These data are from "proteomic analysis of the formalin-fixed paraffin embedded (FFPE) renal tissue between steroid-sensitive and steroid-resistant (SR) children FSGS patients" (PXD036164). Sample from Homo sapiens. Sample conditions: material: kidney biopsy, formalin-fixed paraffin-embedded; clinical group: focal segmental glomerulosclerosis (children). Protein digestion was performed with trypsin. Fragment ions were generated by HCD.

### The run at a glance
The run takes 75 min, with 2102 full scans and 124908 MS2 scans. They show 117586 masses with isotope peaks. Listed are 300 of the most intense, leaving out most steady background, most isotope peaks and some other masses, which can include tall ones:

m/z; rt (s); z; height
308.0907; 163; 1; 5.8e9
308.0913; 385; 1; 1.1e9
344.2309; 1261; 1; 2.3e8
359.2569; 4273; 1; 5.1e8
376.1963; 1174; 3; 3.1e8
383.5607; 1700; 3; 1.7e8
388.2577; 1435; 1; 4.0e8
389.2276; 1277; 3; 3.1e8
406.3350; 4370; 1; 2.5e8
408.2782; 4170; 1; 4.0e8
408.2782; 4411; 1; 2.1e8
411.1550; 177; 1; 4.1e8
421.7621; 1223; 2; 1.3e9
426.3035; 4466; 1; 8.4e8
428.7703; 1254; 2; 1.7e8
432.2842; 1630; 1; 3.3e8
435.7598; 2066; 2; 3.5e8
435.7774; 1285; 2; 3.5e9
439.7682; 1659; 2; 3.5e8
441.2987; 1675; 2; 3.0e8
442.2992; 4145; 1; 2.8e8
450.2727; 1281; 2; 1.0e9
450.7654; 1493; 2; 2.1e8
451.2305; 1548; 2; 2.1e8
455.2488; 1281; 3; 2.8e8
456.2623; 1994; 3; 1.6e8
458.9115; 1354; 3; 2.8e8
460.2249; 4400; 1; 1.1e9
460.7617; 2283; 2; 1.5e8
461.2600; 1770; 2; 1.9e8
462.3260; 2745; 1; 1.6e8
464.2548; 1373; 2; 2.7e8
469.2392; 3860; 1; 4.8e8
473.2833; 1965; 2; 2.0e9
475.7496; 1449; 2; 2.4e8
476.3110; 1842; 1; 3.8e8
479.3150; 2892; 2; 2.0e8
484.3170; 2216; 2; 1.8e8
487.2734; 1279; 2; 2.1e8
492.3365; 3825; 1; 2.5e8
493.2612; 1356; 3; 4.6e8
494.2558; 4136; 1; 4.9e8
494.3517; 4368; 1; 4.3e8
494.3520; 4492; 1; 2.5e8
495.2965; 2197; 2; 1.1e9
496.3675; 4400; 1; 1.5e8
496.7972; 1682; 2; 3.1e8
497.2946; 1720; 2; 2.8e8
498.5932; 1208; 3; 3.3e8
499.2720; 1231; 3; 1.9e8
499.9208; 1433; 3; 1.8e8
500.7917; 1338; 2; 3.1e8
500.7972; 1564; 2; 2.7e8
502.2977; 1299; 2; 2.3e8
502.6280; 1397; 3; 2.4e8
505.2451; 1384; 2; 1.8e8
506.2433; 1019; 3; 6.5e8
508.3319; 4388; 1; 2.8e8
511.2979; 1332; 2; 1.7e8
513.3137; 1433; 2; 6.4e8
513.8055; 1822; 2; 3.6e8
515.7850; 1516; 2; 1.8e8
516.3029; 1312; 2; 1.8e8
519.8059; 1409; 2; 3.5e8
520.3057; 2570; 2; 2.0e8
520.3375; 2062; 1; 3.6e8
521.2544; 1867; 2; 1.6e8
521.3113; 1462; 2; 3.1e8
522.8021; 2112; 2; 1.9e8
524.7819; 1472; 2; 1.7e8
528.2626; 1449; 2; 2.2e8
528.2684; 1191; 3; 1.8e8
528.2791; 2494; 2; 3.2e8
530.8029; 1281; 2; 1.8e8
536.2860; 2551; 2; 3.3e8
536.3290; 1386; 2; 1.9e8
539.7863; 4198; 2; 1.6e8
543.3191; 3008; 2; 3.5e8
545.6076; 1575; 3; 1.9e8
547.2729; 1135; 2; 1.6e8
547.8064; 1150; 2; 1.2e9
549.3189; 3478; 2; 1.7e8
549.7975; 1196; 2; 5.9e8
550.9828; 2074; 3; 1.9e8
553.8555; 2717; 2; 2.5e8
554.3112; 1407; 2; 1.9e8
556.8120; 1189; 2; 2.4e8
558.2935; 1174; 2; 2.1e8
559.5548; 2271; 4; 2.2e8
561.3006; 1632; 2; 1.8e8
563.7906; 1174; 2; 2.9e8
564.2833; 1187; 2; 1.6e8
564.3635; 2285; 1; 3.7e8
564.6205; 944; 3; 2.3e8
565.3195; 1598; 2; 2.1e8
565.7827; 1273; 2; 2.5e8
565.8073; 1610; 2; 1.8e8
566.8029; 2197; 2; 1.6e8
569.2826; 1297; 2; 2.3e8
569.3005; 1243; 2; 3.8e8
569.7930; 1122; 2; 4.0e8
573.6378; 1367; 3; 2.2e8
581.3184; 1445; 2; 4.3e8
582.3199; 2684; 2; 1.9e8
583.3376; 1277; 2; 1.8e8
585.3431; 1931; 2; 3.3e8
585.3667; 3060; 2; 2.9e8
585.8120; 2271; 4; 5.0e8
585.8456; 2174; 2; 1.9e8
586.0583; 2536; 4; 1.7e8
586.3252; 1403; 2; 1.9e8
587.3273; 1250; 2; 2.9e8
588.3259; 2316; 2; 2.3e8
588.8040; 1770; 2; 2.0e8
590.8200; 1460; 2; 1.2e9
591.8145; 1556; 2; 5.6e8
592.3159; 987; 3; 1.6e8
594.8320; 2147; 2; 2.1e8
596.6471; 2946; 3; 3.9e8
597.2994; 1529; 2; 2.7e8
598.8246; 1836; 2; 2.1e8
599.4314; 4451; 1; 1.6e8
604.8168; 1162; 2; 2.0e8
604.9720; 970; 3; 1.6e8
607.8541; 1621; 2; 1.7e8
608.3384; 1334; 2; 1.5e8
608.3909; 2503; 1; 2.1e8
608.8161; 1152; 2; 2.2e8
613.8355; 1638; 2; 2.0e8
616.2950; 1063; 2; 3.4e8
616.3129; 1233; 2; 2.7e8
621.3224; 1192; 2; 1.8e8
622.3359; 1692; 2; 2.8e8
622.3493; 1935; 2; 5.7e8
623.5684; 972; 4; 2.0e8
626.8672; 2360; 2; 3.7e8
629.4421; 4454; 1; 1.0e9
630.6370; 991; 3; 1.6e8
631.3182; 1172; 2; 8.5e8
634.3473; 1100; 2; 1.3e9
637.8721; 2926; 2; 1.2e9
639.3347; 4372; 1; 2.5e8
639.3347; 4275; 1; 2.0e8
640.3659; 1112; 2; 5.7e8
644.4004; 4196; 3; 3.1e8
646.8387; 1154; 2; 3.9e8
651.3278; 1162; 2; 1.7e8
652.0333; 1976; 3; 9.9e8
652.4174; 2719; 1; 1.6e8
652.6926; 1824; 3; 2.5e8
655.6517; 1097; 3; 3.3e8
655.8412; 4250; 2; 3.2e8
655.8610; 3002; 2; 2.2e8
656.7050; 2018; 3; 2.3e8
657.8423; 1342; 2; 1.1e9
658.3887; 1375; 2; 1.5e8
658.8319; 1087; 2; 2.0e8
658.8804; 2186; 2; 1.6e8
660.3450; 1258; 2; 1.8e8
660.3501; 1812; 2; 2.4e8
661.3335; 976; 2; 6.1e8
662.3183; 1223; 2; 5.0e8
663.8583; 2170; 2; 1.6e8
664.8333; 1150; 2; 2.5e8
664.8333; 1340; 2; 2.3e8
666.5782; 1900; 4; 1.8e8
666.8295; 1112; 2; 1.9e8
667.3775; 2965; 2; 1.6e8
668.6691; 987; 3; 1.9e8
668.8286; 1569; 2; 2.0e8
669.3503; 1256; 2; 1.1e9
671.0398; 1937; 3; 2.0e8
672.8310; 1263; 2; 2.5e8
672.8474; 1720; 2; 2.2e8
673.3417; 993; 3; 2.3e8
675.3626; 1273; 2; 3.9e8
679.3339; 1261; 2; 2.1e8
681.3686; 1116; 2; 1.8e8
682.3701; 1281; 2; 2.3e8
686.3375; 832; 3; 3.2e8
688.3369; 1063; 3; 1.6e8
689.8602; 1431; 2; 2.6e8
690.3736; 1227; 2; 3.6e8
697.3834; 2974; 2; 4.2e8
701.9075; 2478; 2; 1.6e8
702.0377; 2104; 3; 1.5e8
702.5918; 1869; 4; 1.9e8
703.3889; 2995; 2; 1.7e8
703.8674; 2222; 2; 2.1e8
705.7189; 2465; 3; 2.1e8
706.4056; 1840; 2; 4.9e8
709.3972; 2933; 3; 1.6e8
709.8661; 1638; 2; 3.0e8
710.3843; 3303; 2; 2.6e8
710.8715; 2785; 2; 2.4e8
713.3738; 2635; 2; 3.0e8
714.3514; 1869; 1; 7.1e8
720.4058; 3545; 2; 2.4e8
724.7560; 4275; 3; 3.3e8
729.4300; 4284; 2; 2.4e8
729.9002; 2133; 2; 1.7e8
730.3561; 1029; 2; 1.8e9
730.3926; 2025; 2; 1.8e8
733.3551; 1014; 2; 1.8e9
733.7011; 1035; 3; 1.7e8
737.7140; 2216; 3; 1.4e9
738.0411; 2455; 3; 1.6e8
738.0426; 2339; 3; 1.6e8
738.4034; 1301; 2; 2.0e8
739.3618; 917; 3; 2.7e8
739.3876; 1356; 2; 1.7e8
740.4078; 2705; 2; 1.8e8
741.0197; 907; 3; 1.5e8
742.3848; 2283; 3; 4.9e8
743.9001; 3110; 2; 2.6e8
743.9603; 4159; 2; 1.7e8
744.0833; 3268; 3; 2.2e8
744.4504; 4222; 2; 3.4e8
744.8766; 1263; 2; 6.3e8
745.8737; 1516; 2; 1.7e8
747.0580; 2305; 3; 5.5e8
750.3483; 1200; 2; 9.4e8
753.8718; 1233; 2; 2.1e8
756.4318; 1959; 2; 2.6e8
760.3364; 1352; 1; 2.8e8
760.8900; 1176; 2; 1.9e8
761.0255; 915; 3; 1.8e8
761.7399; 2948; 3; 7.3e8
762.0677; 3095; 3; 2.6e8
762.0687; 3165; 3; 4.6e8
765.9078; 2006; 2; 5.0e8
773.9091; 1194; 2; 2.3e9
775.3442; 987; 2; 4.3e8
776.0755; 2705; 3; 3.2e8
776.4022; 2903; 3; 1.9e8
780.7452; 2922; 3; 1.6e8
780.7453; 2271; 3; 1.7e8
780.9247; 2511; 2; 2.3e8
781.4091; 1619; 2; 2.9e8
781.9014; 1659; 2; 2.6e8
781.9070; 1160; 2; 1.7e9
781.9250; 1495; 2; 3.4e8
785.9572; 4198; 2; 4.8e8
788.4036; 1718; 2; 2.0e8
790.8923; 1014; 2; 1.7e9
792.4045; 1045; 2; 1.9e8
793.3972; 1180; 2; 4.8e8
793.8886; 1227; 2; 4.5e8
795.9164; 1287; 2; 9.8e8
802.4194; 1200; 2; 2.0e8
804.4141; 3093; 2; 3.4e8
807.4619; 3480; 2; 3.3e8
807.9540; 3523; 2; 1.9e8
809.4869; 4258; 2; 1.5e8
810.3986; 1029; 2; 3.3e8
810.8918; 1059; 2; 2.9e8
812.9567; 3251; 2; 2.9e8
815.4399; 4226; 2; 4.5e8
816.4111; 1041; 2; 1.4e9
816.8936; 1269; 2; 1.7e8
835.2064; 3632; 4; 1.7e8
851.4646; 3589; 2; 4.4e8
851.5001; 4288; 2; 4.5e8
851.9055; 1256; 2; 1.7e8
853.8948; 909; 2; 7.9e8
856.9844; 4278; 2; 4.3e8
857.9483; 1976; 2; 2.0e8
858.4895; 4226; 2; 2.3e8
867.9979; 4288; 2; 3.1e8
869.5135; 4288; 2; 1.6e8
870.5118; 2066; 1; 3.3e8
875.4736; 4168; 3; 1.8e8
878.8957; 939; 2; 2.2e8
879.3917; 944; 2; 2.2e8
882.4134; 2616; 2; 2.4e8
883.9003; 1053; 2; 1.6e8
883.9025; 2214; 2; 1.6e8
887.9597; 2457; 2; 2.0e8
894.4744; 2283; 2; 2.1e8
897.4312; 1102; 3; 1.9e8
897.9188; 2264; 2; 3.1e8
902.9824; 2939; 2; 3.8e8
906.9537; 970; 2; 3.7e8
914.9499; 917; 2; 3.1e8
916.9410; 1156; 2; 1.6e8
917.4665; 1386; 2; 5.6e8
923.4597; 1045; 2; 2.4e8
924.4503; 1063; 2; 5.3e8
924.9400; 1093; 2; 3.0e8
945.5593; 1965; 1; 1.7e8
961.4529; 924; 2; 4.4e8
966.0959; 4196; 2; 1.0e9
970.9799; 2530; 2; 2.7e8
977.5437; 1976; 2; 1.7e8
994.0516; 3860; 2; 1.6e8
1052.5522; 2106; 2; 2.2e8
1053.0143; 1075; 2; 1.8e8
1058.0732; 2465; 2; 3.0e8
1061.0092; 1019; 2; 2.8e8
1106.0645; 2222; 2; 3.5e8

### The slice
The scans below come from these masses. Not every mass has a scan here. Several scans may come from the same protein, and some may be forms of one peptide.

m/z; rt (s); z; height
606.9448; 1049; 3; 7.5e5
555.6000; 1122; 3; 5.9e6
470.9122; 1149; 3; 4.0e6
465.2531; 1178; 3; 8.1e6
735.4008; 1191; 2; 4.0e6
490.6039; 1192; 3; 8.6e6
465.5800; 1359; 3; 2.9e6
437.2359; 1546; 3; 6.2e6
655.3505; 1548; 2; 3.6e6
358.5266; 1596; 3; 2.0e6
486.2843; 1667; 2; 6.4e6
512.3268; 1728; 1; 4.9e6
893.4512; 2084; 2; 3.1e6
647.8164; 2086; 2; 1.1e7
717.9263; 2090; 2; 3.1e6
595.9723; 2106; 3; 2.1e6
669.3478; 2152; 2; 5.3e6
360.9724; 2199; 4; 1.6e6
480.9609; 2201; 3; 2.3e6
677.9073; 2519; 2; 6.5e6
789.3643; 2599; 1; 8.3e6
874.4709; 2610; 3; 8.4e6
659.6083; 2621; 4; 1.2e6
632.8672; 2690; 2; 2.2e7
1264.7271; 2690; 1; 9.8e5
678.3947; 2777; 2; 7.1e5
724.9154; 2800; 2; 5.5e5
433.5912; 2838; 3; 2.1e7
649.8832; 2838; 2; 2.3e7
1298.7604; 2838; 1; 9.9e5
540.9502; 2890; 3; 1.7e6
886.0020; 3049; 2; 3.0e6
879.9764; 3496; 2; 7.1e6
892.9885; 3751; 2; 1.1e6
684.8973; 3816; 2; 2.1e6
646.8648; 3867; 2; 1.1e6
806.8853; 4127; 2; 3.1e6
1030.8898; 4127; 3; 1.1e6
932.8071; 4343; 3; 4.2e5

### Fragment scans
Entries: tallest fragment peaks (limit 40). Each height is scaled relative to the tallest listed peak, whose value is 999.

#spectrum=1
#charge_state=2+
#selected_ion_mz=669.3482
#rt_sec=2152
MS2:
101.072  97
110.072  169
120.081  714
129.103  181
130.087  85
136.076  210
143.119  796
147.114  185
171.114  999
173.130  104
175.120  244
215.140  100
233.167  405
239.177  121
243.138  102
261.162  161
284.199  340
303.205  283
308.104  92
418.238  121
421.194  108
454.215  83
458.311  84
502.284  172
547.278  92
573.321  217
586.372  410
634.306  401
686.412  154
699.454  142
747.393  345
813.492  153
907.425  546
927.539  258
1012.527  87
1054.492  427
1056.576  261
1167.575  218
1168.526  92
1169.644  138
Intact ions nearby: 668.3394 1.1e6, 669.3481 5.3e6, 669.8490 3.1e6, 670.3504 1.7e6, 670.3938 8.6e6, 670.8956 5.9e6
Rank 1: AVLFC(cam)LSEDK(fo)K [highly likely, 90%]
Source protein: Cofilin-1 (CFL1, P23528)
Peak assignments: imm F (120.081) | y1-H2O (129.103) | y1-NH3 (130.087) | a2 (143.119) | y1 (147.114) | b2 (171.114) | int(LF-CO) (233.167) | int(LF) (261.162) | b3 (284.199) | y2 (303.205) | int(LFC(cam)) (421.194) | y7++ (454.215) | y4 (547.278) | y5 (634.306) | y6 (747.393) | y7 (907.425) | y8 (1054.492) | y9 (1167.575)

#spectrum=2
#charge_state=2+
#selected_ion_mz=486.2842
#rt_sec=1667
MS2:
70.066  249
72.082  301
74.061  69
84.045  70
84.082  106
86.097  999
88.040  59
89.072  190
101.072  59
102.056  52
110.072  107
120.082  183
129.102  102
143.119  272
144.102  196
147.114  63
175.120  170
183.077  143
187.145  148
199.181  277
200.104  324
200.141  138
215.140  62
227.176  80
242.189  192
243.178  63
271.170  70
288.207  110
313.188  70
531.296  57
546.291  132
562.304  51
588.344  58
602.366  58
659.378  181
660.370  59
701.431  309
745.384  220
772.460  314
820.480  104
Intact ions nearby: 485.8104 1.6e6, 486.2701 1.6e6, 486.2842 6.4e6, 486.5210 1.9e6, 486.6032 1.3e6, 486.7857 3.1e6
Rank 1: AQLLEELR [highly likely, 85%]; or AQLLIEER [less likely, 10%]
Source protein: Probable thioesterase PNKD (PNKD, Q8N490)
Peak assignments under the best match: imm E-H2O (84.045) | imm L/I (86.097) | imm Q (101.072) | imm E (102.056) | y1 (175.120) | b2-NH3 (183.077) | b2 (200.104) | y2 (288.207) | b3 (313.188) | y4 (546.291) | y5 (659.378) | y6 (772.460)

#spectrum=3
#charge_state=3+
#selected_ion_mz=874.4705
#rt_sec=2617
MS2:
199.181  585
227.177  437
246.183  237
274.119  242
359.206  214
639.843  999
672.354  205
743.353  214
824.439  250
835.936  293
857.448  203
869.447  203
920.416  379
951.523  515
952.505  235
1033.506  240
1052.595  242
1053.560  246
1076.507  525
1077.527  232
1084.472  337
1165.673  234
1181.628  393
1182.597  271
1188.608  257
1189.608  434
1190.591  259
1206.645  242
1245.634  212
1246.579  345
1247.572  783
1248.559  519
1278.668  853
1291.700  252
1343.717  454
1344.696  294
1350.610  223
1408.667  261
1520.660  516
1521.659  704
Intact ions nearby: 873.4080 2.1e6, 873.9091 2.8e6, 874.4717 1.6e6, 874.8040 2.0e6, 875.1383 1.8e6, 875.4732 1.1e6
Rank 1: KPADLQNLAPGTHPPFITFNSEVK [about even, 60%]
Source protein: Chloride intracellular channel protein 4 (CLIC4, Q9Y696), if the peptide is right
Peak assignments: y2 (246.183) | y11++ (639.843) | b13++ (672.354) | y15++ (835.936) | b9 (951.523) | y10 (1181.628) | b22++ (1188.608) | b12-NH3 (1189.608) | b12 (1206.645) | y11 (1278.668) | b13 (1343.717)

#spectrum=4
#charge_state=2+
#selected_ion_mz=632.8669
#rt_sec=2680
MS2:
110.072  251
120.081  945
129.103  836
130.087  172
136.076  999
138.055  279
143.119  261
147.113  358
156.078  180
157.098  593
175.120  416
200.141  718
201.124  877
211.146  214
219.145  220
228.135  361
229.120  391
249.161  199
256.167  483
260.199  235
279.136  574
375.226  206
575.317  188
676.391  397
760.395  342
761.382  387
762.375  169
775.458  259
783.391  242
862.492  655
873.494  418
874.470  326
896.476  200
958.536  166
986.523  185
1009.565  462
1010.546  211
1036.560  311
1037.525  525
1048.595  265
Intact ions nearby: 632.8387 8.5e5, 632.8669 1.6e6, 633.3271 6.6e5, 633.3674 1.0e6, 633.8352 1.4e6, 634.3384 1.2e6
Rank 1: GVVFSVTTVDLK [almost certain, 99%]
Source protein: Chloride intracellular channel protein 4 (CLIC4, Q9Y696)
Peak assignments: imm F (120.081) | a2 (129.103) | y1-NH3 (130.087) | y1 (147.113) | b2 (157.098) | b3 (256.167) | y2 (260.199) | y3 (375.226) | y6 (676.391) | y7 (775.458) | y8 (862.492) | y9 (1009.565)

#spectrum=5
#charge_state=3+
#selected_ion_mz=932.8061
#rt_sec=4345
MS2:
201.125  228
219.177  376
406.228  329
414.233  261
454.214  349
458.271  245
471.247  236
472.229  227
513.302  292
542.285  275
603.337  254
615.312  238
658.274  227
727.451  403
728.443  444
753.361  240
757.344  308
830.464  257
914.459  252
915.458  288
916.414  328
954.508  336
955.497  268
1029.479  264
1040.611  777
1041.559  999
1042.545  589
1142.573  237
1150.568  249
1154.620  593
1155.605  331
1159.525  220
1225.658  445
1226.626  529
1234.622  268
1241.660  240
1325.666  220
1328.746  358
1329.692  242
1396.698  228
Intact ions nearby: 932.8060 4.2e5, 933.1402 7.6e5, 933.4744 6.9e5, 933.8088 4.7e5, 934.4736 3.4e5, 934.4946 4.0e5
Rank 1: NADDLEVSSDIIEAVAISSNSFITTGK [about even, 60%]
Source protein: Lipopolysaccharide-responsive and beige-like anchor protein (LRBA, P50851), if the peptide is right
Peak assignments: b6 (658.274) | b7 (757.344) | y9 (954.508) | y11 (1154.620) | b11 (1159.525) | y12 (1225.658)

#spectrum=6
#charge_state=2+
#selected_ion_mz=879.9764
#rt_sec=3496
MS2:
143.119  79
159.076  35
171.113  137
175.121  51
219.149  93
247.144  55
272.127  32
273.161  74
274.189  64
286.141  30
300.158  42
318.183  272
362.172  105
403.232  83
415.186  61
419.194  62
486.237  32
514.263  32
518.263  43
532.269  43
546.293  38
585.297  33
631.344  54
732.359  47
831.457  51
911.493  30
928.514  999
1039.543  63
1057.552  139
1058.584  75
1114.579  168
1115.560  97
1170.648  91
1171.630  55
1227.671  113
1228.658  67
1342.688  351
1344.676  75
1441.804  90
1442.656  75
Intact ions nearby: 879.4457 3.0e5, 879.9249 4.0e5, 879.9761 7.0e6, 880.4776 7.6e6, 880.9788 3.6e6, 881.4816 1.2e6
Rank 1: AVFVDLE(cam)PTVIDEVR [about even, 45%]; or AVFVD(cam)LEPTVIDEVR [less likely, 20%]
Source protein: Tubulin alpha-1B chain (TUBA1B, P68363) (or a close relative), if the peptide is right
Peak assignments under the best match: a2 (143.119) | b2 (171.113) | y1 (175.121) | int(VF-CO) (219.149) | int(VF) (247.144) | y2 (274.189) | int(LE(cam)) (300.158) | b3 (318.183) | int(FVD) (362.172) | y3 (403.232) | int(DLE(cam)) (415.186) | b5-H2O (514.263) | y4 (518.263) | b5 (532.269) | y5 (631.344) | y7 (831.457) | y8-NH3 (911.493) | y8 (928.514) | y9 (1114.579) | y10 (1227.671) | y11 (1342.688)

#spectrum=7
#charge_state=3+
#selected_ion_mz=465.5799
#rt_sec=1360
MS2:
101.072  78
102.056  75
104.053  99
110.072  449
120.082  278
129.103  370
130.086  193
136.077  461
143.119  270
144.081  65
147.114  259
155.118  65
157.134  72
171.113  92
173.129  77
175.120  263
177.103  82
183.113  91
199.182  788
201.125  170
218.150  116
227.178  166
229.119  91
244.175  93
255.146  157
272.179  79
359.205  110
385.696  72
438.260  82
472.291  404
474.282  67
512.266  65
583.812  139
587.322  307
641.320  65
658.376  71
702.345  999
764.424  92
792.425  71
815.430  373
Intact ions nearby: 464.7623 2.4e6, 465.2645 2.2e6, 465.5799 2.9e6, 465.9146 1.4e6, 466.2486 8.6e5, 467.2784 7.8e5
Rank 1: LDHK(me)FDLMYAK [about even, 55%]; or LDHKFD(me)LMYAK [less likely, 15%]
Source protein: Tubulin alpha-1B chain (TUBA1B, P68363) (or a close relative), if the peptide is right
Peak assignments under the best match: imm M (104.053) | imm H (110.072) | imm F (120.082) | y1-H2O (129.103) | y1-NH3 (130.086) | imm Y (136.077) | y1 (147.114) | a2 (201.125) | y2 (218.150) | b2 (229.119) | b6++ (385.696) | y9++ (583.812) | y10++ (641.320)

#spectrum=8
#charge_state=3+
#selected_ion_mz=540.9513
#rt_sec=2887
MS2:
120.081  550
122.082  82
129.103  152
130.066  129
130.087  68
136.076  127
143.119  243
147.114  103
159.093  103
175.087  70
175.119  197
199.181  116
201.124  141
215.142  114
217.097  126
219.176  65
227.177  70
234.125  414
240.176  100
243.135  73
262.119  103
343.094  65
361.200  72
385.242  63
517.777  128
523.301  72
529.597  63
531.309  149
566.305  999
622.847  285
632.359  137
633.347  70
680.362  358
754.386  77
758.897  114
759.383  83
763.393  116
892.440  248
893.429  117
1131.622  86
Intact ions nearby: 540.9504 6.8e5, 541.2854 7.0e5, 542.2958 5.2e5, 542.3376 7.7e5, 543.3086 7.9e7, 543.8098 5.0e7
Rank 1: NFDIPK(me)EMTGIWR [highly likely, 90%]
Source protein: Chloride intracellular channel protein 4 (CLIC4, Q9Y696)
Peak assignments: imm F (120.081) | imm W (159.093) | y1 (175.119) | a2 (234.125) | b2 (262.119) | y2 (361.200) | y8++ (517.777) | y4 (531.309) | y9++ (566.305) | y10++ (622.847) | y5 (632.359) | y11++ (680.362) | y6 (763.393) | y7 (892.440)

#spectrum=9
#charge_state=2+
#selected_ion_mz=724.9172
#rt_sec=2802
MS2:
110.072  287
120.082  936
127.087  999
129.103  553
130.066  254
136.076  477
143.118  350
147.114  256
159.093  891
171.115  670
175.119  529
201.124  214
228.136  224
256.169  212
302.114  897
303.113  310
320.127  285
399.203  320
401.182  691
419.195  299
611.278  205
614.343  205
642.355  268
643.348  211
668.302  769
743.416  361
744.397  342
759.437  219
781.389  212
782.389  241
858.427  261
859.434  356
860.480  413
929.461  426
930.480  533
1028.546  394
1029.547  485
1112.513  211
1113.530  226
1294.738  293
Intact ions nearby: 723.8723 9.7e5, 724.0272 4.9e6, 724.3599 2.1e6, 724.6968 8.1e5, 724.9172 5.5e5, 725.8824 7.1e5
Rank 1: GVVFSVTTVDLK(fo)R [about even, 40%]
Source protein: Chloride intracellular channel protein 4 (CLIC4, Q9Y696), if the peptide is right
Peak assignments: imm F (120.082) | a2 (129.103) | y1 (175.119) | b3 (256.169) | y6 (759.437) | y7 (860.480) | y9-NH3 (1029.547)

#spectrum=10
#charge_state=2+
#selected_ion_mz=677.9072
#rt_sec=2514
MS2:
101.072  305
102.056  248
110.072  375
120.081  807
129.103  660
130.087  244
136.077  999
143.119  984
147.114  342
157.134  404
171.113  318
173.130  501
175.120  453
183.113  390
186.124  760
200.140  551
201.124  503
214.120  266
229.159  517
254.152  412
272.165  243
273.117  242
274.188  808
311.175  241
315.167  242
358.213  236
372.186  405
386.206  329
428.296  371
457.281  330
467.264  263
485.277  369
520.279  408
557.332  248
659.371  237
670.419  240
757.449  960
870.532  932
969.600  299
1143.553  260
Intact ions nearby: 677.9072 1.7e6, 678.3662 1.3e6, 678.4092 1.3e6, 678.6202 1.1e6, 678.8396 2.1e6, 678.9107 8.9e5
Rank 1: LGGSAVISLEGK(me)PL [highly likely, 90%]
Source protein: Cofilin-1 (CFL1, P23528)
Peak assignments: imm E (102.056) | a2 (143.119) | b2 (171.113) | a3 (200.140) | y2 (229.159) | b4 (315.167) | a5 (358.213) | b5 (386.206) | a6 (457.281) | b6-H2O (467.264) | b6 (485.277) | y5 (557.332) | y6 (670.419) | y7 (757.449) | y8 (870.532) | y9 (969.600)

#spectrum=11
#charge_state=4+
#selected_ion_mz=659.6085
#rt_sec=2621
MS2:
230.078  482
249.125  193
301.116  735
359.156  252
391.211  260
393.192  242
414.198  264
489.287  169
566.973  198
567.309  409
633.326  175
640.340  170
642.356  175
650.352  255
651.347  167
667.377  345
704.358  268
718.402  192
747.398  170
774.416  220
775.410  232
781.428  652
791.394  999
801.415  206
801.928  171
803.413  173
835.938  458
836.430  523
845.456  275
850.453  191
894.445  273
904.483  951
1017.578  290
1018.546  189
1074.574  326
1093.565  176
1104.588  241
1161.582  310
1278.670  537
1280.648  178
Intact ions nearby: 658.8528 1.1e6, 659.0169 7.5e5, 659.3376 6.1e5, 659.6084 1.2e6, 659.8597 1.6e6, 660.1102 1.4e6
Rank 1: none found

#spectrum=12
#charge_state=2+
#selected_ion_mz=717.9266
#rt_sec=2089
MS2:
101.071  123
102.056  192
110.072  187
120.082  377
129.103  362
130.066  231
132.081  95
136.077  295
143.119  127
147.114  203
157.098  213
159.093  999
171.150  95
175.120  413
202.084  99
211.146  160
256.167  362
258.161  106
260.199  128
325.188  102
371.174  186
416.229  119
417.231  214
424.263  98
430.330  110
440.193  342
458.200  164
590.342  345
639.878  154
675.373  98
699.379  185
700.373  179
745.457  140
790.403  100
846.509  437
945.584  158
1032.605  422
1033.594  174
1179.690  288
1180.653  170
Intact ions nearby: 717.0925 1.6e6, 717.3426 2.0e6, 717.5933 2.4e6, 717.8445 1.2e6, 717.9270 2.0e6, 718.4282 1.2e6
Rank 1: not identified

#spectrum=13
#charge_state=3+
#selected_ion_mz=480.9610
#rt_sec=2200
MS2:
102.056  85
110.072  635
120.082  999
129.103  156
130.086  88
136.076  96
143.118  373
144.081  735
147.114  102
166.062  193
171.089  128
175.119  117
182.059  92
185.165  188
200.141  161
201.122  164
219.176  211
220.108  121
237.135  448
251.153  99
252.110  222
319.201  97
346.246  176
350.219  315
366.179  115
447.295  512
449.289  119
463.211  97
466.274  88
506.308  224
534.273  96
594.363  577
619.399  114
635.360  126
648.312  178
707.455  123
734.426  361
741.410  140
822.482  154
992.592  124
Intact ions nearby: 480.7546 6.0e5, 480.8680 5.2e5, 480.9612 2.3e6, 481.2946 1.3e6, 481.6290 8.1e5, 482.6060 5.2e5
Rank 1: VHLVGIDIFTGK(me)K [highly likely, 90%]
Source protein: Eukaryotic translation initiation factor 5A-1 (EIF5A, P63241) (or a close relative)
Peak assignments: imm H (110.072) | imm F (120.082) | y1-H2O (129.103) | y1-NH3 (130.086) | y1 (147.114) | int(GK(me)) (200.141) | b2 (237.135) | int(HL) (251.153) | y3 (346.246) | b3 (350.219) | y4 (447.295) | b4 (449.289) | b5 (506.308) | y5 (594.363) | b6 (619.399) | y6 (707.455) | b7 (734.426) | y7 (822.482) | y9 (992.592)

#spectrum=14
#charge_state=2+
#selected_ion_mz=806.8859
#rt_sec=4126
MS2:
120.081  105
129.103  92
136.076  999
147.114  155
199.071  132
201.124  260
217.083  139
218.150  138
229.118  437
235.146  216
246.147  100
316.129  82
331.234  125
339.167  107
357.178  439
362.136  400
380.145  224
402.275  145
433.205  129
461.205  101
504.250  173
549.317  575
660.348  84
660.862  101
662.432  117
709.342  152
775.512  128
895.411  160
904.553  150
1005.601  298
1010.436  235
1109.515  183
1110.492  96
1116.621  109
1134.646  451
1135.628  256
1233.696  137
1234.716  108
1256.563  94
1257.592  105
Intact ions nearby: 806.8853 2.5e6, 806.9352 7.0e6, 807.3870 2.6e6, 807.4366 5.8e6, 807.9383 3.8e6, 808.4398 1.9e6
Rank 1: (fo)-SIQFVDWC(cam)PTGFK [more likely than not, 80%]
Source protein: Tubulin alpha-1B chain (TUBA1B, P68363) (or a close relative), if the peptide is right
Peak assignments: imm F (120.081) | y1-H2O (129.103) | y1 (147.114) | a2 (201.124) | b2 (229.118) | b3-H2O (339.167) | b3 (357.178) | b4 (504.250) | y6 (709.342) | y7 (895.411) | y8 (1010.436) | y9 (1109.515) | y10 (1256.563)

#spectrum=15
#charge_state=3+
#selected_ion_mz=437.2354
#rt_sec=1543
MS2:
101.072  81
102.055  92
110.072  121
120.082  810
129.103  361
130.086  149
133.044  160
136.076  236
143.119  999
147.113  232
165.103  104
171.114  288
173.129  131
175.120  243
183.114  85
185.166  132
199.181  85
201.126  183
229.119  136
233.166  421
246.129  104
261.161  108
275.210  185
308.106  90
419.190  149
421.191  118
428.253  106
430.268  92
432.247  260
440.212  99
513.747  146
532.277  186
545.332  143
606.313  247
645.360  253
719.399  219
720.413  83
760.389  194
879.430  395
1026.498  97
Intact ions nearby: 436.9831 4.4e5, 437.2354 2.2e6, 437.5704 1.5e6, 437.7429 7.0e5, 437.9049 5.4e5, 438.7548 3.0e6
Relative to scan 1, the neutral mass is about 28.00 Da lighter. Shared peaks include that scan's b2 and y1. Moved by the same mass: scan 1's y2 to 275.210, y5 to 606.313, y6 to 719.399, y7 to 879.430, y8 to 1026.498.
Rank 1: AVLFC(cam)LSEDKK [almost certain, 99%]
Source protein: Cofilin-1 (CFL1, P23528)
Peak assignments: imm E (102.055) | imm F (120.082) | y1-H2O (129.103) | y1-NH3 (130.086) | imm C(cam) (133.044) | a2 (143.119) | y1 (147.113) | b2 (171.114) | int(LS-CO) (173.129) | int(LS-H2O) (183.114) | int(LS) (201.126) | int(LF-CO) (233.166) | int(LF) (261.161) | y2 (275.210) | int(FC(cam)) (308.106) | int(LFC(cam)) (421.191) | y5 (606.313) | y6 (719.399) | y7 (879.430) | y8 (1026.498)
Likely also present: LDLLEDR [z=2] - y1 (175.120) | b2 (229.119) | y3 (419.190) | y4 (532.277) | y5 (645.360) | y6 (760.389)

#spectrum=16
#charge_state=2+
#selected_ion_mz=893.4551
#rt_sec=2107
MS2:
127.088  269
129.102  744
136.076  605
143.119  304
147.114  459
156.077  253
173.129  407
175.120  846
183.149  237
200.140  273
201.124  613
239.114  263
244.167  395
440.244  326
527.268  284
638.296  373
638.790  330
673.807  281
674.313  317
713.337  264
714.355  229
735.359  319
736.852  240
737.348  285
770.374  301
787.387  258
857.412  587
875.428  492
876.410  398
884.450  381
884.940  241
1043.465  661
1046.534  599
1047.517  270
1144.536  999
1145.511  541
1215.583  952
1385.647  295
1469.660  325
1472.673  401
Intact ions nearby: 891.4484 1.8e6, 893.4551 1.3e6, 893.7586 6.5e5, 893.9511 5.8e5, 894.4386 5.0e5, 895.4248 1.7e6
Rank 1: SLLSGLATGESGWSQHR [almost certain, 99%]
Source protein: WD repeat-containing protein 91 (WDR91, A4D1P6)
Peak assignments: a2 (173.129) | y1 (175.120) | b2 (201.124) | y3 (440.244) | y4 (527.268) | y5 (713.337) | y14++ (736.852) | y14++ isotope (737.348) | y6 (770.374) | y7 (857.412) | p-H2O++ (884.450) | p-NH3++ (884.940) | y9 (1043.465) | y10 (1144.536) | y13 (1385.647) | y14 (1472.673)

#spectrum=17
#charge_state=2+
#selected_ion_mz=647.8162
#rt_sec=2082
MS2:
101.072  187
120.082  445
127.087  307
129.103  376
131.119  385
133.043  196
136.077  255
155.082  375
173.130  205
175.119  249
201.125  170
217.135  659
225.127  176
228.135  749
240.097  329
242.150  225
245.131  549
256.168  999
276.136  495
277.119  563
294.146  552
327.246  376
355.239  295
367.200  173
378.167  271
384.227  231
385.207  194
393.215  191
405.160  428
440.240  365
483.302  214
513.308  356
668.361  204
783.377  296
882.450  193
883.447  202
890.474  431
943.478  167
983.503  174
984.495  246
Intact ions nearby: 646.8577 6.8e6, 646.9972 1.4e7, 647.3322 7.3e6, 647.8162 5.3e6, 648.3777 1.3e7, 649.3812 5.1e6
Rank 1: PFC(cam)PSLSKPDF [less likely, 25%]
Source protein: S-methylmethionine--homocysteine S-methyltransferase BHMT2 (BHMT2, Q9H2M3), if the peptide is right
Peak assignments: imm F (120.082) | imm C(cam) (133.043) | a2 (217.135) | b2 (245.131) | y3 (378.167) | int(PSLS) (385.207) | b3 (405.160) | y8 (890.474)

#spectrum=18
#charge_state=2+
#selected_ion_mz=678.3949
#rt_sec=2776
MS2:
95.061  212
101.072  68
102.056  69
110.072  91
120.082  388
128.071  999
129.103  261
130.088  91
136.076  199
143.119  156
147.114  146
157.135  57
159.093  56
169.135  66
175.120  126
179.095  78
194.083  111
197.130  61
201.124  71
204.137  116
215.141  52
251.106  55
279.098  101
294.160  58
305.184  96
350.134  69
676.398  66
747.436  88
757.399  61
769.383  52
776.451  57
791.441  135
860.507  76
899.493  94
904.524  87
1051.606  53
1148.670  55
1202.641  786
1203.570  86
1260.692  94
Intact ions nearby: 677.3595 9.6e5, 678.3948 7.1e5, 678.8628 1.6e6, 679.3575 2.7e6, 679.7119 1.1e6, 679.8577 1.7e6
Rank 1: VH(cam)LVGIDIFTGK [about even, 45%]; or (cam)-VHLVGIDIFTGK [less likely, 30%]
Source protein: Eukaryotic translation initiation factor 5A-1 (EIF5A, P63241) (or a close relative), if the peptide is right
Peak assignments under the best match: imm H (110.072) | imm F (120.082) | y1-H2O (129.103) | y1-NH3 (130.088) | y1 (147.114) | y2 (204.137) | b2 (294.160) | y3 (305.184) | b7 (791.441) | b8 (904.524) | b9 (1051.606)

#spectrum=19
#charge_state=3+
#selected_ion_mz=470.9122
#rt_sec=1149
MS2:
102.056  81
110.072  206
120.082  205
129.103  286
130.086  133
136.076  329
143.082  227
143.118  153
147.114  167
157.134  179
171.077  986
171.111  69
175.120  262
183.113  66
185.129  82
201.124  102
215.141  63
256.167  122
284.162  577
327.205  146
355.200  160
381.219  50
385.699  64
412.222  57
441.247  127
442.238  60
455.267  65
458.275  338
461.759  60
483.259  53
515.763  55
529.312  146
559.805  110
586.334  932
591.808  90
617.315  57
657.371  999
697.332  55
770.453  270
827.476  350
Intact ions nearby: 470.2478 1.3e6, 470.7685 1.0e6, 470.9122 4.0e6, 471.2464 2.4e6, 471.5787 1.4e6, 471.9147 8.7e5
Rank 1: LDHK(me)FDLM(ox)YAK [more likely than not, 65%]
Source protein: Tubulin alpha-1B chain (TUBA1B, P68363) (or a close relative), if the peptide is right
Peak assignments: imm H (110.072) | imm F (120.082) | y1-H2O (129.103) | y1-NH3 (130.086) | imm Y (136.076) | y1 (147.114) | a2 (201.124) | y3 (381.219) | b6++ (385.699) | b7++ (442.238) | b8++ (515.763) | y9-CH4SO++ (559.805) | y9++ (591.808)

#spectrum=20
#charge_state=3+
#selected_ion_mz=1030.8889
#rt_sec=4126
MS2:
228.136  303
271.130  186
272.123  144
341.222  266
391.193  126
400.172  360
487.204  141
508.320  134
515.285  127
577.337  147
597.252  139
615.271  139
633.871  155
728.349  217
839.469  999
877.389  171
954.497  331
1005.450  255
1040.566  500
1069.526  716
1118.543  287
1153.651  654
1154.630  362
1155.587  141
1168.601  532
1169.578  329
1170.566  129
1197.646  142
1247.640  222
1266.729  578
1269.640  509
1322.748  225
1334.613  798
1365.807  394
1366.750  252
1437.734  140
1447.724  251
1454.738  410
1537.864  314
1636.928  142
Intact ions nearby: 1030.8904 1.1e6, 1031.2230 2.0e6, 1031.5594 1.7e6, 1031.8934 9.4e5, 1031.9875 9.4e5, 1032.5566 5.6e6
Rank 1: no reliable match

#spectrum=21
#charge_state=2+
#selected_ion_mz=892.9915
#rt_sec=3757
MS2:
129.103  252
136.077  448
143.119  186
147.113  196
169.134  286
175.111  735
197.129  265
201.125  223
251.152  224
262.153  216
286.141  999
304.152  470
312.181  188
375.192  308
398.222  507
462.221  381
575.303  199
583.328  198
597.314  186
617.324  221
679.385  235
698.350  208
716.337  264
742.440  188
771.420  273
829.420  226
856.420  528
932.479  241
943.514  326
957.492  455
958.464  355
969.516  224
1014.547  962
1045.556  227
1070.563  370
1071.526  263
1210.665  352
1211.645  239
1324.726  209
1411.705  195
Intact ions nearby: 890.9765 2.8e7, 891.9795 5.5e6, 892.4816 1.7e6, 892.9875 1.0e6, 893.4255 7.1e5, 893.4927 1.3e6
Rank 1: not identified

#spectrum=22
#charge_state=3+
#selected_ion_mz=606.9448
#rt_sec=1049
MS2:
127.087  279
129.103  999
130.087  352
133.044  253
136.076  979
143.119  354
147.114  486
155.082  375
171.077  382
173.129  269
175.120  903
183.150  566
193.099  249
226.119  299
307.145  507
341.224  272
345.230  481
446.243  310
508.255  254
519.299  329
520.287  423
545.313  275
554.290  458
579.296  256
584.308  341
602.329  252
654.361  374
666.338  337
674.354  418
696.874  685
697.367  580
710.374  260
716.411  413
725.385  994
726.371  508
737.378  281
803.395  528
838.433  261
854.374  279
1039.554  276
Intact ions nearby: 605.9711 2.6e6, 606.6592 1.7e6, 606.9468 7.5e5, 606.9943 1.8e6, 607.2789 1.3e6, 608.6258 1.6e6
Rank 1: HELQANC(cam)YEEVK(fo)DR [highly likely, 85%]
Source protein: Cofilin-1 (CFL1, P23528)
Peak assignments: imm C(cam) (133.044) | imm Y (136.076) | y1 (175.120) | y3 (446.243) | b4 (508.255) | y4 (545.313) | b5 (579.296) | y5 (674.354) | y6 (803.395)

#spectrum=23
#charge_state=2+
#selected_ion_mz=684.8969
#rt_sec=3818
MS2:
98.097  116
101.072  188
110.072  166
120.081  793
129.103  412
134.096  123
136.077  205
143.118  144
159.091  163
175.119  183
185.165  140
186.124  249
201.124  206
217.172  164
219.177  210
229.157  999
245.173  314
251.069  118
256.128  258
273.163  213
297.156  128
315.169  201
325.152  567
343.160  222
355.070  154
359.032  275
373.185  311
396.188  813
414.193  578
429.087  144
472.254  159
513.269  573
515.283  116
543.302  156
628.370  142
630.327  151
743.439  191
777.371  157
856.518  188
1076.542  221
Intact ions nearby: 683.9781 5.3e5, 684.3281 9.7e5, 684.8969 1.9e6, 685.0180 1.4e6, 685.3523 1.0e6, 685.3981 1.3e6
Rank 1: (fo)-LGGSAVISLEGKPL [about even, 40%]
Source protein: Cofilin-1 (CFL1, P23528), if the peptide is right
Peak assignments: int(GK) (186.124) | int(IS) (201.124) | y2 (229.157) | b3 (256.128) | a4 (315.169) | b4-H2O (325.152) | b4 (343.160) | b5-H2O (396.188) | b5 (414.193) | b6 (513.269) | y7 (743.439) | y8 (856.518)

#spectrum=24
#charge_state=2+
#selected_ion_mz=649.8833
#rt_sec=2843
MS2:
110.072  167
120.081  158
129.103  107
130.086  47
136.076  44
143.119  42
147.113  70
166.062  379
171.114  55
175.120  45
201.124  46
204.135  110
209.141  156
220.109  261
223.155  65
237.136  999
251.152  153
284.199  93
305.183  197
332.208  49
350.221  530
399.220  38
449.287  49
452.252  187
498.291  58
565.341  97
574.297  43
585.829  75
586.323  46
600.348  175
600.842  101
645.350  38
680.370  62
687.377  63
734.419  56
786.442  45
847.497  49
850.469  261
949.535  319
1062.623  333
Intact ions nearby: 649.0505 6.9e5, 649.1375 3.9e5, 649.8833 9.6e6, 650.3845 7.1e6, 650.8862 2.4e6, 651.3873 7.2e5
Against scan 13, the neutral mass is about 142.11 Da lighter. Shared peaks include that scan's b2, b3, b4, b7 and y1. Shifted by that mass: scan 13's y3 to 204.135 (y2 here), y4 to 305.183 (y3 here), y5 to 452.252 (y4 here), y6 to 565.341 (y5 here), y7 to 680.370 (y6 here).
Rank 1: VHLVGIDIFTGK [almost certain, 99%]
Source protein: Eukaryotic translation initiation factor 5A-1 (EIF5A, P63241) (or a close relative)
Peak assignments: imm H (110.072) | imm F (120.081) | y1-H2O (129.103) | y1-NH3 (130.086) | int(GI-CO) (143.119) | y1 (147.113) | int(GI) (171.114) | y2 (204.135) | a2 (209.141) | int(HL-CO) (223.155) | b2 (237.136) | int(HL) (251.152) | y3 (305.183) | b3-H2O (332.208) | b3 (350.221) | b4 (449.287) | y4 (452.252) | y5 (565.341) | y11++ (600.348) | y6 (680.370) | b7 (734.419) | b8 (847.497) | y8 (850.469) | y9 (949.535) | y10 (1062.623)

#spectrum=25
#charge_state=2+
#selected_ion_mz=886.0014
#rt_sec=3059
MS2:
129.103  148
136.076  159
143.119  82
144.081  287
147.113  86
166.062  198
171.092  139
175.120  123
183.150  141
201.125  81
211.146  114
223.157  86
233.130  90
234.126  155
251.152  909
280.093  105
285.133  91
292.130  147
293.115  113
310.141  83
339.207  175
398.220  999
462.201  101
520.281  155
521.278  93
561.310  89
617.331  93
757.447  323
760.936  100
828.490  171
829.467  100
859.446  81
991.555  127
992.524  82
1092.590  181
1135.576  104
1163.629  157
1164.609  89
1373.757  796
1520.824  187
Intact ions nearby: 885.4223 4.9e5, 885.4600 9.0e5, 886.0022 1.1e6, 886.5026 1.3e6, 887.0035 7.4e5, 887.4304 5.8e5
Rank 1: IHFPLATYAPVISAE(me)K [more likely than not, 80%]
Source protein: Tubulin alpha-1B chain (TUBA1B, P68363) (or a close relative), if the peptide is right
Peak assignments: y1-H2O (129.103) | imm Y (136.076) | y1 (147.113) | int(PL-CO) (183.150) | int(IS) (201.125) | int(PL) (211.146) | a2 (223.157) | b2 (251.152) | b3 (398.220) | int(PLATYA) (617.331) | y7 (757.447) | y14++ (760.936) | y8 (828.490) | y15++ (829.467) | y9 (991.555) | y10 (1092.590) | y11 (1163.629) | y13 (1373.757) | y14 (1520.824)

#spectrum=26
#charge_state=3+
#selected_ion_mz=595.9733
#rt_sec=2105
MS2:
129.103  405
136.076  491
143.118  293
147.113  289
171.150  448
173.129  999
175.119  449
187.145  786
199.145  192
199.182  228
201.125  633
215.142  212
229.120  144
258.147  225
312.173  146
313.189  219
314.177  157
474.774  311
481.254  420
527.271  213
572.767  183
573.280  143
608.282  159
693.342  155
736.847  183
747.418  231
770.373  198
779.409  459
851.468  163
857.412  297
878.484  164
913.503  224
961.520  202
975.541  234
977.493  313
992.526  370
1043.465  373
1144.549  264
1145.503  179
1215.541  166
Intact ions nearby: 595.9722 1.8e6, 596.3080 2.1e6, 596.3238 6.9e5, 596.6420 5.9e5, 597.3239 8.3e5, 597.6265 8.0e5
Same neutral mass as scan 16, at another charge and at about the same time. Shared peaks include that scan's b2, y1, y4, y6, y7, y9 and y14++.
Rank 1: SLLSGLATGESGWSQHR [almost certain, 99%]
Source protein: WD repeat-containing protein 91 (WDR91, A4D1P6)
Peak assignments: a2 (173.129) | y1 (175.119) | b2 (201.125) | int(LSG) (258.147) | y2 (312.173) | y4 (527.271) | y10++ (572.767) | y11++ (608.282) | y13++ (693.342) | y14++ (736.847) | y6 (770.373) | y7 (857.412) | y9 (1043.465) | y11 (1215.541)
Likely also present: VVNVSSIMSVR [z=2] - b2 (199.145) | b3 (313.189) | y7 (779.409) | y8 (878.484) | y9 (992.526)

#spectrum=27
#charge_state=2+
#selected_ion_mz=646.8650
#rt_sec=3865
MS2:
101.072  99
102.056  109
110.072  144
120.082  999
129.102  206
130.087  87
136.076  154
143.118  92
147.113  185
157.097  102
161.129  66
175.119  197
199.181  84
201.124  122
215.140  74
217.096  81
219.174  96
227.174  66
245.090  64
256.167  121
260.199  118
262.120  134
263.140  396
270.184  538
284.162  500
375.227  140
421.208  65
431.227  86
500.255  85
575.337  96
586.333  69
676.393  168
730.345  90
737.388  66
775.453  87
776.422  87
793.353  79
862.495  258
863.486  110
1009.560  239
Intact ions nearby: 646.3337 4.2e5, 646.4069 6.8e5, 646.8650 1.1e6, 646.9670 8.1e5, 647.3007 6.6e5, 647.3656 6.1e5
Against scan 4, this peptide measures about 28.00 Da heavier. Recurring here: that scan's y1, y2, y3, y6, y7, y8 and y9. Moved by the same mass: scan 4's b3 to 284.162.
Rank 1: (fo)-GVVFSVTTVDLK [more likely than not, 70%]
Source protein: Chloride intracellular channel protein 4 (CLIC4, Q9Y696), if the peptide is right
Peak assignments: imm F (120.082) | y1-H2O (129.102) | y1-NH3 (130.087) | y1 (147.113) | a2 (157.097) | int(VT) (201.124) | a3 (256.167) | y2 (260.199) | b3 (284.162) | y3 (375.227) | b4 (431.227) | b5-H2O (500.255) | y5 (575.337) | y6 (676.393) | y7 (775.453) | y8 (862.495) | y9 (1009.560)

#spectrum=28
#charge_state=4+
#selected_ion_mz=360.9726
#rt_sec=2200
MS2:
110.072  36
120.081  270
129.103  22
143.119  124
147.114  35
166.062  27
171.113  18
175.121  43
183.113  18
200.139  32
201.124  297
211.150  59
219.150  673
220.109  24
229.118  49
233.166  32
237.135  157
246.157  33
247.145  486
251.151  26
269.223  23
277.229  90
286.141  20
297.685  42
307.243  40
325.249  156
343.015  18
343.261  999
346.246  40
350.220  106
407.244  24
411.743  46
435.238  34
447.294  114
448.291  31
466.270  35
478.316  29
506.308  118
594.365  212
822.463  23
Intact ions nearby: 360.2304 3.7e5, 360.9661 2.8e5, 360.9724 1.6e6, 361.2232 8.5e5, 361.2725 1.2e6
Same neutral mass as scan 13, in a different charge state and at about the same time. The peaks in common include scan 13's b2, b3, b5, y1, y3, y4, y5 and y7.
Rank 1: VHLVGIDIFTGK(me)K [highly likely, 85%]
Source protein: Eukaryotic translation initiation factor 5A-1 (EIF5A, P63241) (or a close relative)
Peak assignments: imm H (110.072) | imm F (120.081) | y1-H2O (129.103) | y1 (147.114) | b2 (237.135) | int(GID) (286.141) | y5++ (297.685) | y3 (346.246) | b3 (350.220) | int(HLVG) (407.244) | y7++ (411.743) | y4 (447.294) | a5 (478.316) | b5 (506.308) | y5 (594.365) | y7 (822.463)

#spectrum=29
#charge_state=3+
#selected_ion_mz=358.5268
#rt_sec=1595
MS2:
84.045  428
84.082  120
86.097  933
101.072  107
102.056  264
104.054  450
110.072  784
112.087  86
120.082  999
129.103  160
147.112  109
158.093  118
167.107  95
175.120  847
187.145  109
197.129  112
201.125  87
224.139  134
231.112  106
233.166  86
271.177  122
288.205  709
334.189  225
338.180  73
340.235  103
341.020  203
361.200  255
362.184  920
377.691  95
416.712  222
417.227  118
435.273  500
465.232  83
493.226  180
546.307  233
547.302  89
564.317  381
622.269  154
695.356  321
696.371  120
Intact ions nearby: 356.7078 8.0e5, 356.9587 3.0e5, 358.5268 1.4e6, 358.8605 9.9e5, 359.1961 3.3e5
Rank 1: QLHMEFLR [almost certain, 99%]
Source protein: S-methylmethionine--homocysteine S-methyltransferase BHMT2 (BHMT2, Q9H2M3)
Peak assignments: imm E-H2O (84.045) | imm L/I (86.097) | a1 (101.072) | imm E (102.056) | imm M (104.054) | imm H (110.072) | imm R-NH3 (112.087) | imm F (120.082) | y1-NH3 (158.093) | y1 (175.120) | b2-H2O (224.139) | y2-NH3 (271.177) | y2 (288.205) | b3-H2O (361.200) | b3-NH3 (362.184) | y6++ (416.712) | y3 (435.273) | b4-NH3 (493.226) | y4-H2O (546.307) | y4 (564.317) | b5-NH3 (622.269) | y5 (695.356)

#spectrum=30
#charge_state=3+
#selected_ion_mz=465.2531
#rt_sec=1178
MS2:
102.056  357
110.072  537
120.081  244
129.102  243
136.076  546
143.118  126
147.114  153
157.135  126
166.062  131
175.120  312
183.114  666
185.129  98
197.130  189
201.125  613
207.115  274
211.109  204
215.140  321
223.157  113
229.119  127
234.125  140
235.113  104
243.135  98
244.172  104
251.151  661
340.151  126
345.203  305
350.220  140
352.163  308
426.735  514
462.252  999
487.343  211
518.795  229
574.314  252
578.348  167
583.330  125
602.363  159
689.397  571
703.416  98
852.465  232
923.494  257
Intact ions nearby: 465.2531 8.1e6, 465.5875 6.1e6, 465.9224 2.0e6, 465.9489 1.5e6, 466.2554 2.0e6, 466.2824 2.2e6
Rank 1: EVEIAYSDVAK(me)R [highly likely, 85%]
Source protein: Chloride intracellular channel protein 4 (CLIC4, Q9Y696)
Peak assignments: a1 (102.056) | imm Y (136.076) | int(IA-CO) (157.135) | y1 (175.120) | int(IA) (185.129) | a2 (201.125) | b2-H2O (211.109) | int(EI-CO) (215.140) | b2 (229.119) | int(EI) (243.135) | y4++ (244.172) | b3-H2O (340.151) | y6++ (345.203) | y7++ (426.735) | y8++ (462.252) | y9++ (518.795) | y10-H2O++ (574.314) | y5 (602.363) | y6 (689.397) | y7 (852.465) | y8 (923.494)

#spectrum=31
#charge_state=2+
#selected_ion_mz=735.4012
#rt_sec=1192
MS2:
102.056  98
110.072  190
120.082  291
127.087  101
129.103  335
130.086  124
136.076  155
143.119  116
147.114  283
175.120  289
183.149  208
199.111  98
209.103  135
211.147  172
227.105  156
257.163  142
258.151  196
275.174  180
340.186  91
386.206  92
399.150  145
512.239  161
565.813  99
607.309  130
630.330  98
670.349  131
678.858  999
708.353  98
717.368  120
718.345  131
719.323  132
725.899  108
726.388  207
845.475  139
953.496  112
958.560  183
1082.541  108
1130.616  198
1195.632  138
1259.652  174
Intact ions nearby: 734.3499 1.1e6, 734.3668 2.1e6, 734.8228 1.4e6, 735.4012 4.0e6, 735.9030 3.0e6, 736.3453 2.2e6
Rank 1: LPEGDLGK(me)EIEQK [more likely than not, 65%]; or LPEGDLGKE(me)IEQK [less likely, 20%]
Source protein: Eukaryotic translation initiation factor 5A-1 (EIF5A, P63241) (or a close relative)
Peak assignments under the best match: imm E (102.056) | y1-H2O (129.103) | y1-NH3 (130.086) | y1 (147.114) | a2 (183.149) | b2 (211.147) | int(PE) (227.105) | y2-H2O (257.163) | y2-NH3 (258.151) | y2 (275.174) | b3 (340.186) | y3-H2O (386.206) | int(PEGD) (399.150) | b5 (512.239) | y10++ (565.813) | b6-H2O (607.309) | y11++ (630.330) | y12-NH3++ (670.349) | y12++ (678.858) | p-H2O++ (726.388) | y7 (845.475) | b9 (953.496) | y8 (958.560) | y10 (1130.616) | b11 (1195.632) | y11 (1259.652)

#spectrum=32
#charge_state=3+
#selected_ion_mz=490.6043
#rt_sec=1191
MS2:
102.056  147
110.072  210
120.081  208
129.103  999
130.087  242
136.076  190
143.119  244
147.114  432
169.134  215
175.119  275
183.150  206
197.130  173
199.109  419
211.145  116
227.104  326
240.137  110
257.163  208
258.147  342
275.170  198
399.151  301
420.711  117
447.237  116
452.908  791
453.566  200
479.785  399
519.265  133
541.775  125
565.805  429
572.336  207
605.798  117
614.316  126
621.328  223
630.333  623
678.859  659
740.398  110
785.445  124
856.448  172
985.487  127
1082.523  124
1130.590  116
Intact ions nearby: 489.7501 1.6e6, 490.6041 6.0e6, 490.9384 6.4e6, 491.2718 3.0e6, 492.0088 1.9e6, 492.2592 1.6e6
Rank 1: LPEGDLGK(me)EIEQK [about even, 50%]; or LPEGDLGKE(me)IEQK [less likely, 15%]; or LPEGDLGKEIE(me)QK [less likely, 15%]
Source protein: Eukaryotic translation initiation factor 5A-1 (EIF5A, P63241) (or a close relative)
Peak assignments under the best match: imm E (102.056) | y1-H2O (129.103) | y1-NH3 (130.087) | y1 (147.114) | a2 (183.150) | b2 (211.145) | y2-H2O (257.163) | y2-NH3 (258.147) | y2 (275.170) | int(PEGD) (399.151) | y12+++ (452.908) | y8++ (479.785) | y10++ (565.805) | y11-H2O++ (621.328) | y11++ (630.333) | y12++ (678.859) | y10 (1130.590)

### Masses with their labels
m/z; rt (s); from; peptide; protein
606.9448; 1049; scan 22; HELQANC(cam)YEEVK(fo)DR; CFL1
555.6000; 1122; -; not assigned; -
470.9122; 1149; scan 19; LDHK(me)FDLM(ox)YAK (uncertain); TUBA1B (or a close relative), if the peptide is right
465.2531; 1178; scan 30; EVEIAYSDVAK(me)R; CLIC4
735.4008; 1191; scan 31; LPEGDLGK(me)EIEQK (site uncertain); EIF5A (or a close relative)
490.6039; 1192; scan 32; LPEGDLGK(me)EIEQK (site uncertain); EIF5A (or a close relative)
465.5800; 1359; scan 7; LDHK(me)FDLMYAK (uncertain); TUBA1B (or a close relative), if the peptide is right
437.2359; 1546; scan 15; AVLFC(cam)LSEDKK; CFL1
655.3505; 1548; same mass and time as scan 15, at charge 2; AVLFC(cam)LSEDKK; CFL1
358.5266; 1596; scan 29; QLHMEFLR; BHMT2
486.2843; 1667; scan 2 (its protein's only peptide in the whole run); AQLLEELR; PNKD (rests on one peptide)
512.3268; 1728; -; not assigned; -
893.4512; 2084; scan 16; SLLSGLATGESGWSQHR; WDR91
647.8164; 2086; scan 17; PFC(cam)PSLSKPDF (only a guess); BHMT2, if the peptide is right
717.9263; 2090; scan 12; not assigned; -
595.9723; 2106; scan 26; SLLSGLATGESGWSQHR; WDR91
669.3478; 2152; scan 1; AVLFC(cam)LSEDK(fo)K; CFL1
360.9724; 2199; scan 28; VHLVGIDIFTGK(me)K; EIF5A (or a close relative)
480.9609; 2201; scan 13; VHLVGIDIFTGK(me)K; EIF5A (or a close relative)
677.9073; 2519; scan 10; LGGSAVISLEGK(me)PL; CFL1
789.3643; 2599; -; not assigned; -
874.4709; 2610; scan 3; KPADLQNLAPGTHPPFITFNSEVK (uncertain); CLIC4, if the peptide is right
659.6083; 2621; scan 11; not assigned; -
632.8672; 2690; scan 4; GVVFSVTTVDLK; CLIC4
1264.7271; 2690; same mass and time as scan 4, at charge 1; GVVFSVTTVDLK; CLIC4
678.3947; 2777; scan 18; VH(cam)LVGIDIFTGK (only a guess); EIF5A (or a close relative), if the peptide is right
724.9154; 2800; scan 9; GVVFSVTTVDLK(fo)R (only a guess); CLIC4, if the peptide is right
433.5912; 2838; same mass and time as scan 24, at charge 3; VHLVGIDIFTGK; EIF5A (or a close relative)
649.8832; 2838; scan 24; VHLVGIDIFTGK; EIF5A (or a close relative)
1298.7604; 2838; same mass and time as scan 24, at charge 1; VHLVGIDIFTGK; EIF5A (or a close relative)
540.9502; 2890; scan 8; NFDIPK(me)EMTGIWR; CLIC4
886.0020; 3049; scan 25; IHFPLATYAPVISAE(me)K (uncertain); TUBA1B (or a close relative), if the peptide is right
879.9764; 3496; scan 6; AVFVDLE(cam)PTVIDEVR (only a guess); TUBA1B (or a close relative), if the peptide is right
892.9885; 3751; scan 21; not assigned; -
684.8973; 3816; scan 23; (fo)-LGGSAVISLEGKPL (only a guess); CFL1, if the peptide is right
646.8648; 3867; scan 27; (fo)-GVVFSVTTVDLK (uncertain); CLIC4, if the peptide is right
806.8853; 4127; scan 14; (fo)-SIQFVDWC(cam)PTGFK (uncertain); TUBA1B (or a close relative), if the peptide is right
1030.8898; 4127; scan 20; not assigned; -
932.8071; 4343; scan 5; NADDLEVSSDIIEAVAISSNSFITTGK (uncertain); LRBA, if the peptide is right

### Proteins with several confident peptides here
- Scans 1, 10, 15 and 22: 3 peptides of Cofilin-1 (CFL1, P23528). These scans cover residues 35-45, 133-146 and 153-166 of its 166 residues. Scan 23 may belong here too.
- Scans 4, 8 and 30: 3 peptides of Chloride intracellular channel protein 4 (CLIC4, Q9Y696). These scans cover residues 49-60, 207-219 and 239-250 of its 253 residues. Scans 3, 9 and 27 may belong here too.
- Scans 13, 24, 28, 31 and 32: 3 peptides of Eukaryotic translation initiation factor 5A-1 (EIF5A, P63241). These scans cover residues 56-68 and 114-126 of its 154 residues. Each could also come from a close relative. Scan 18 may belong here too.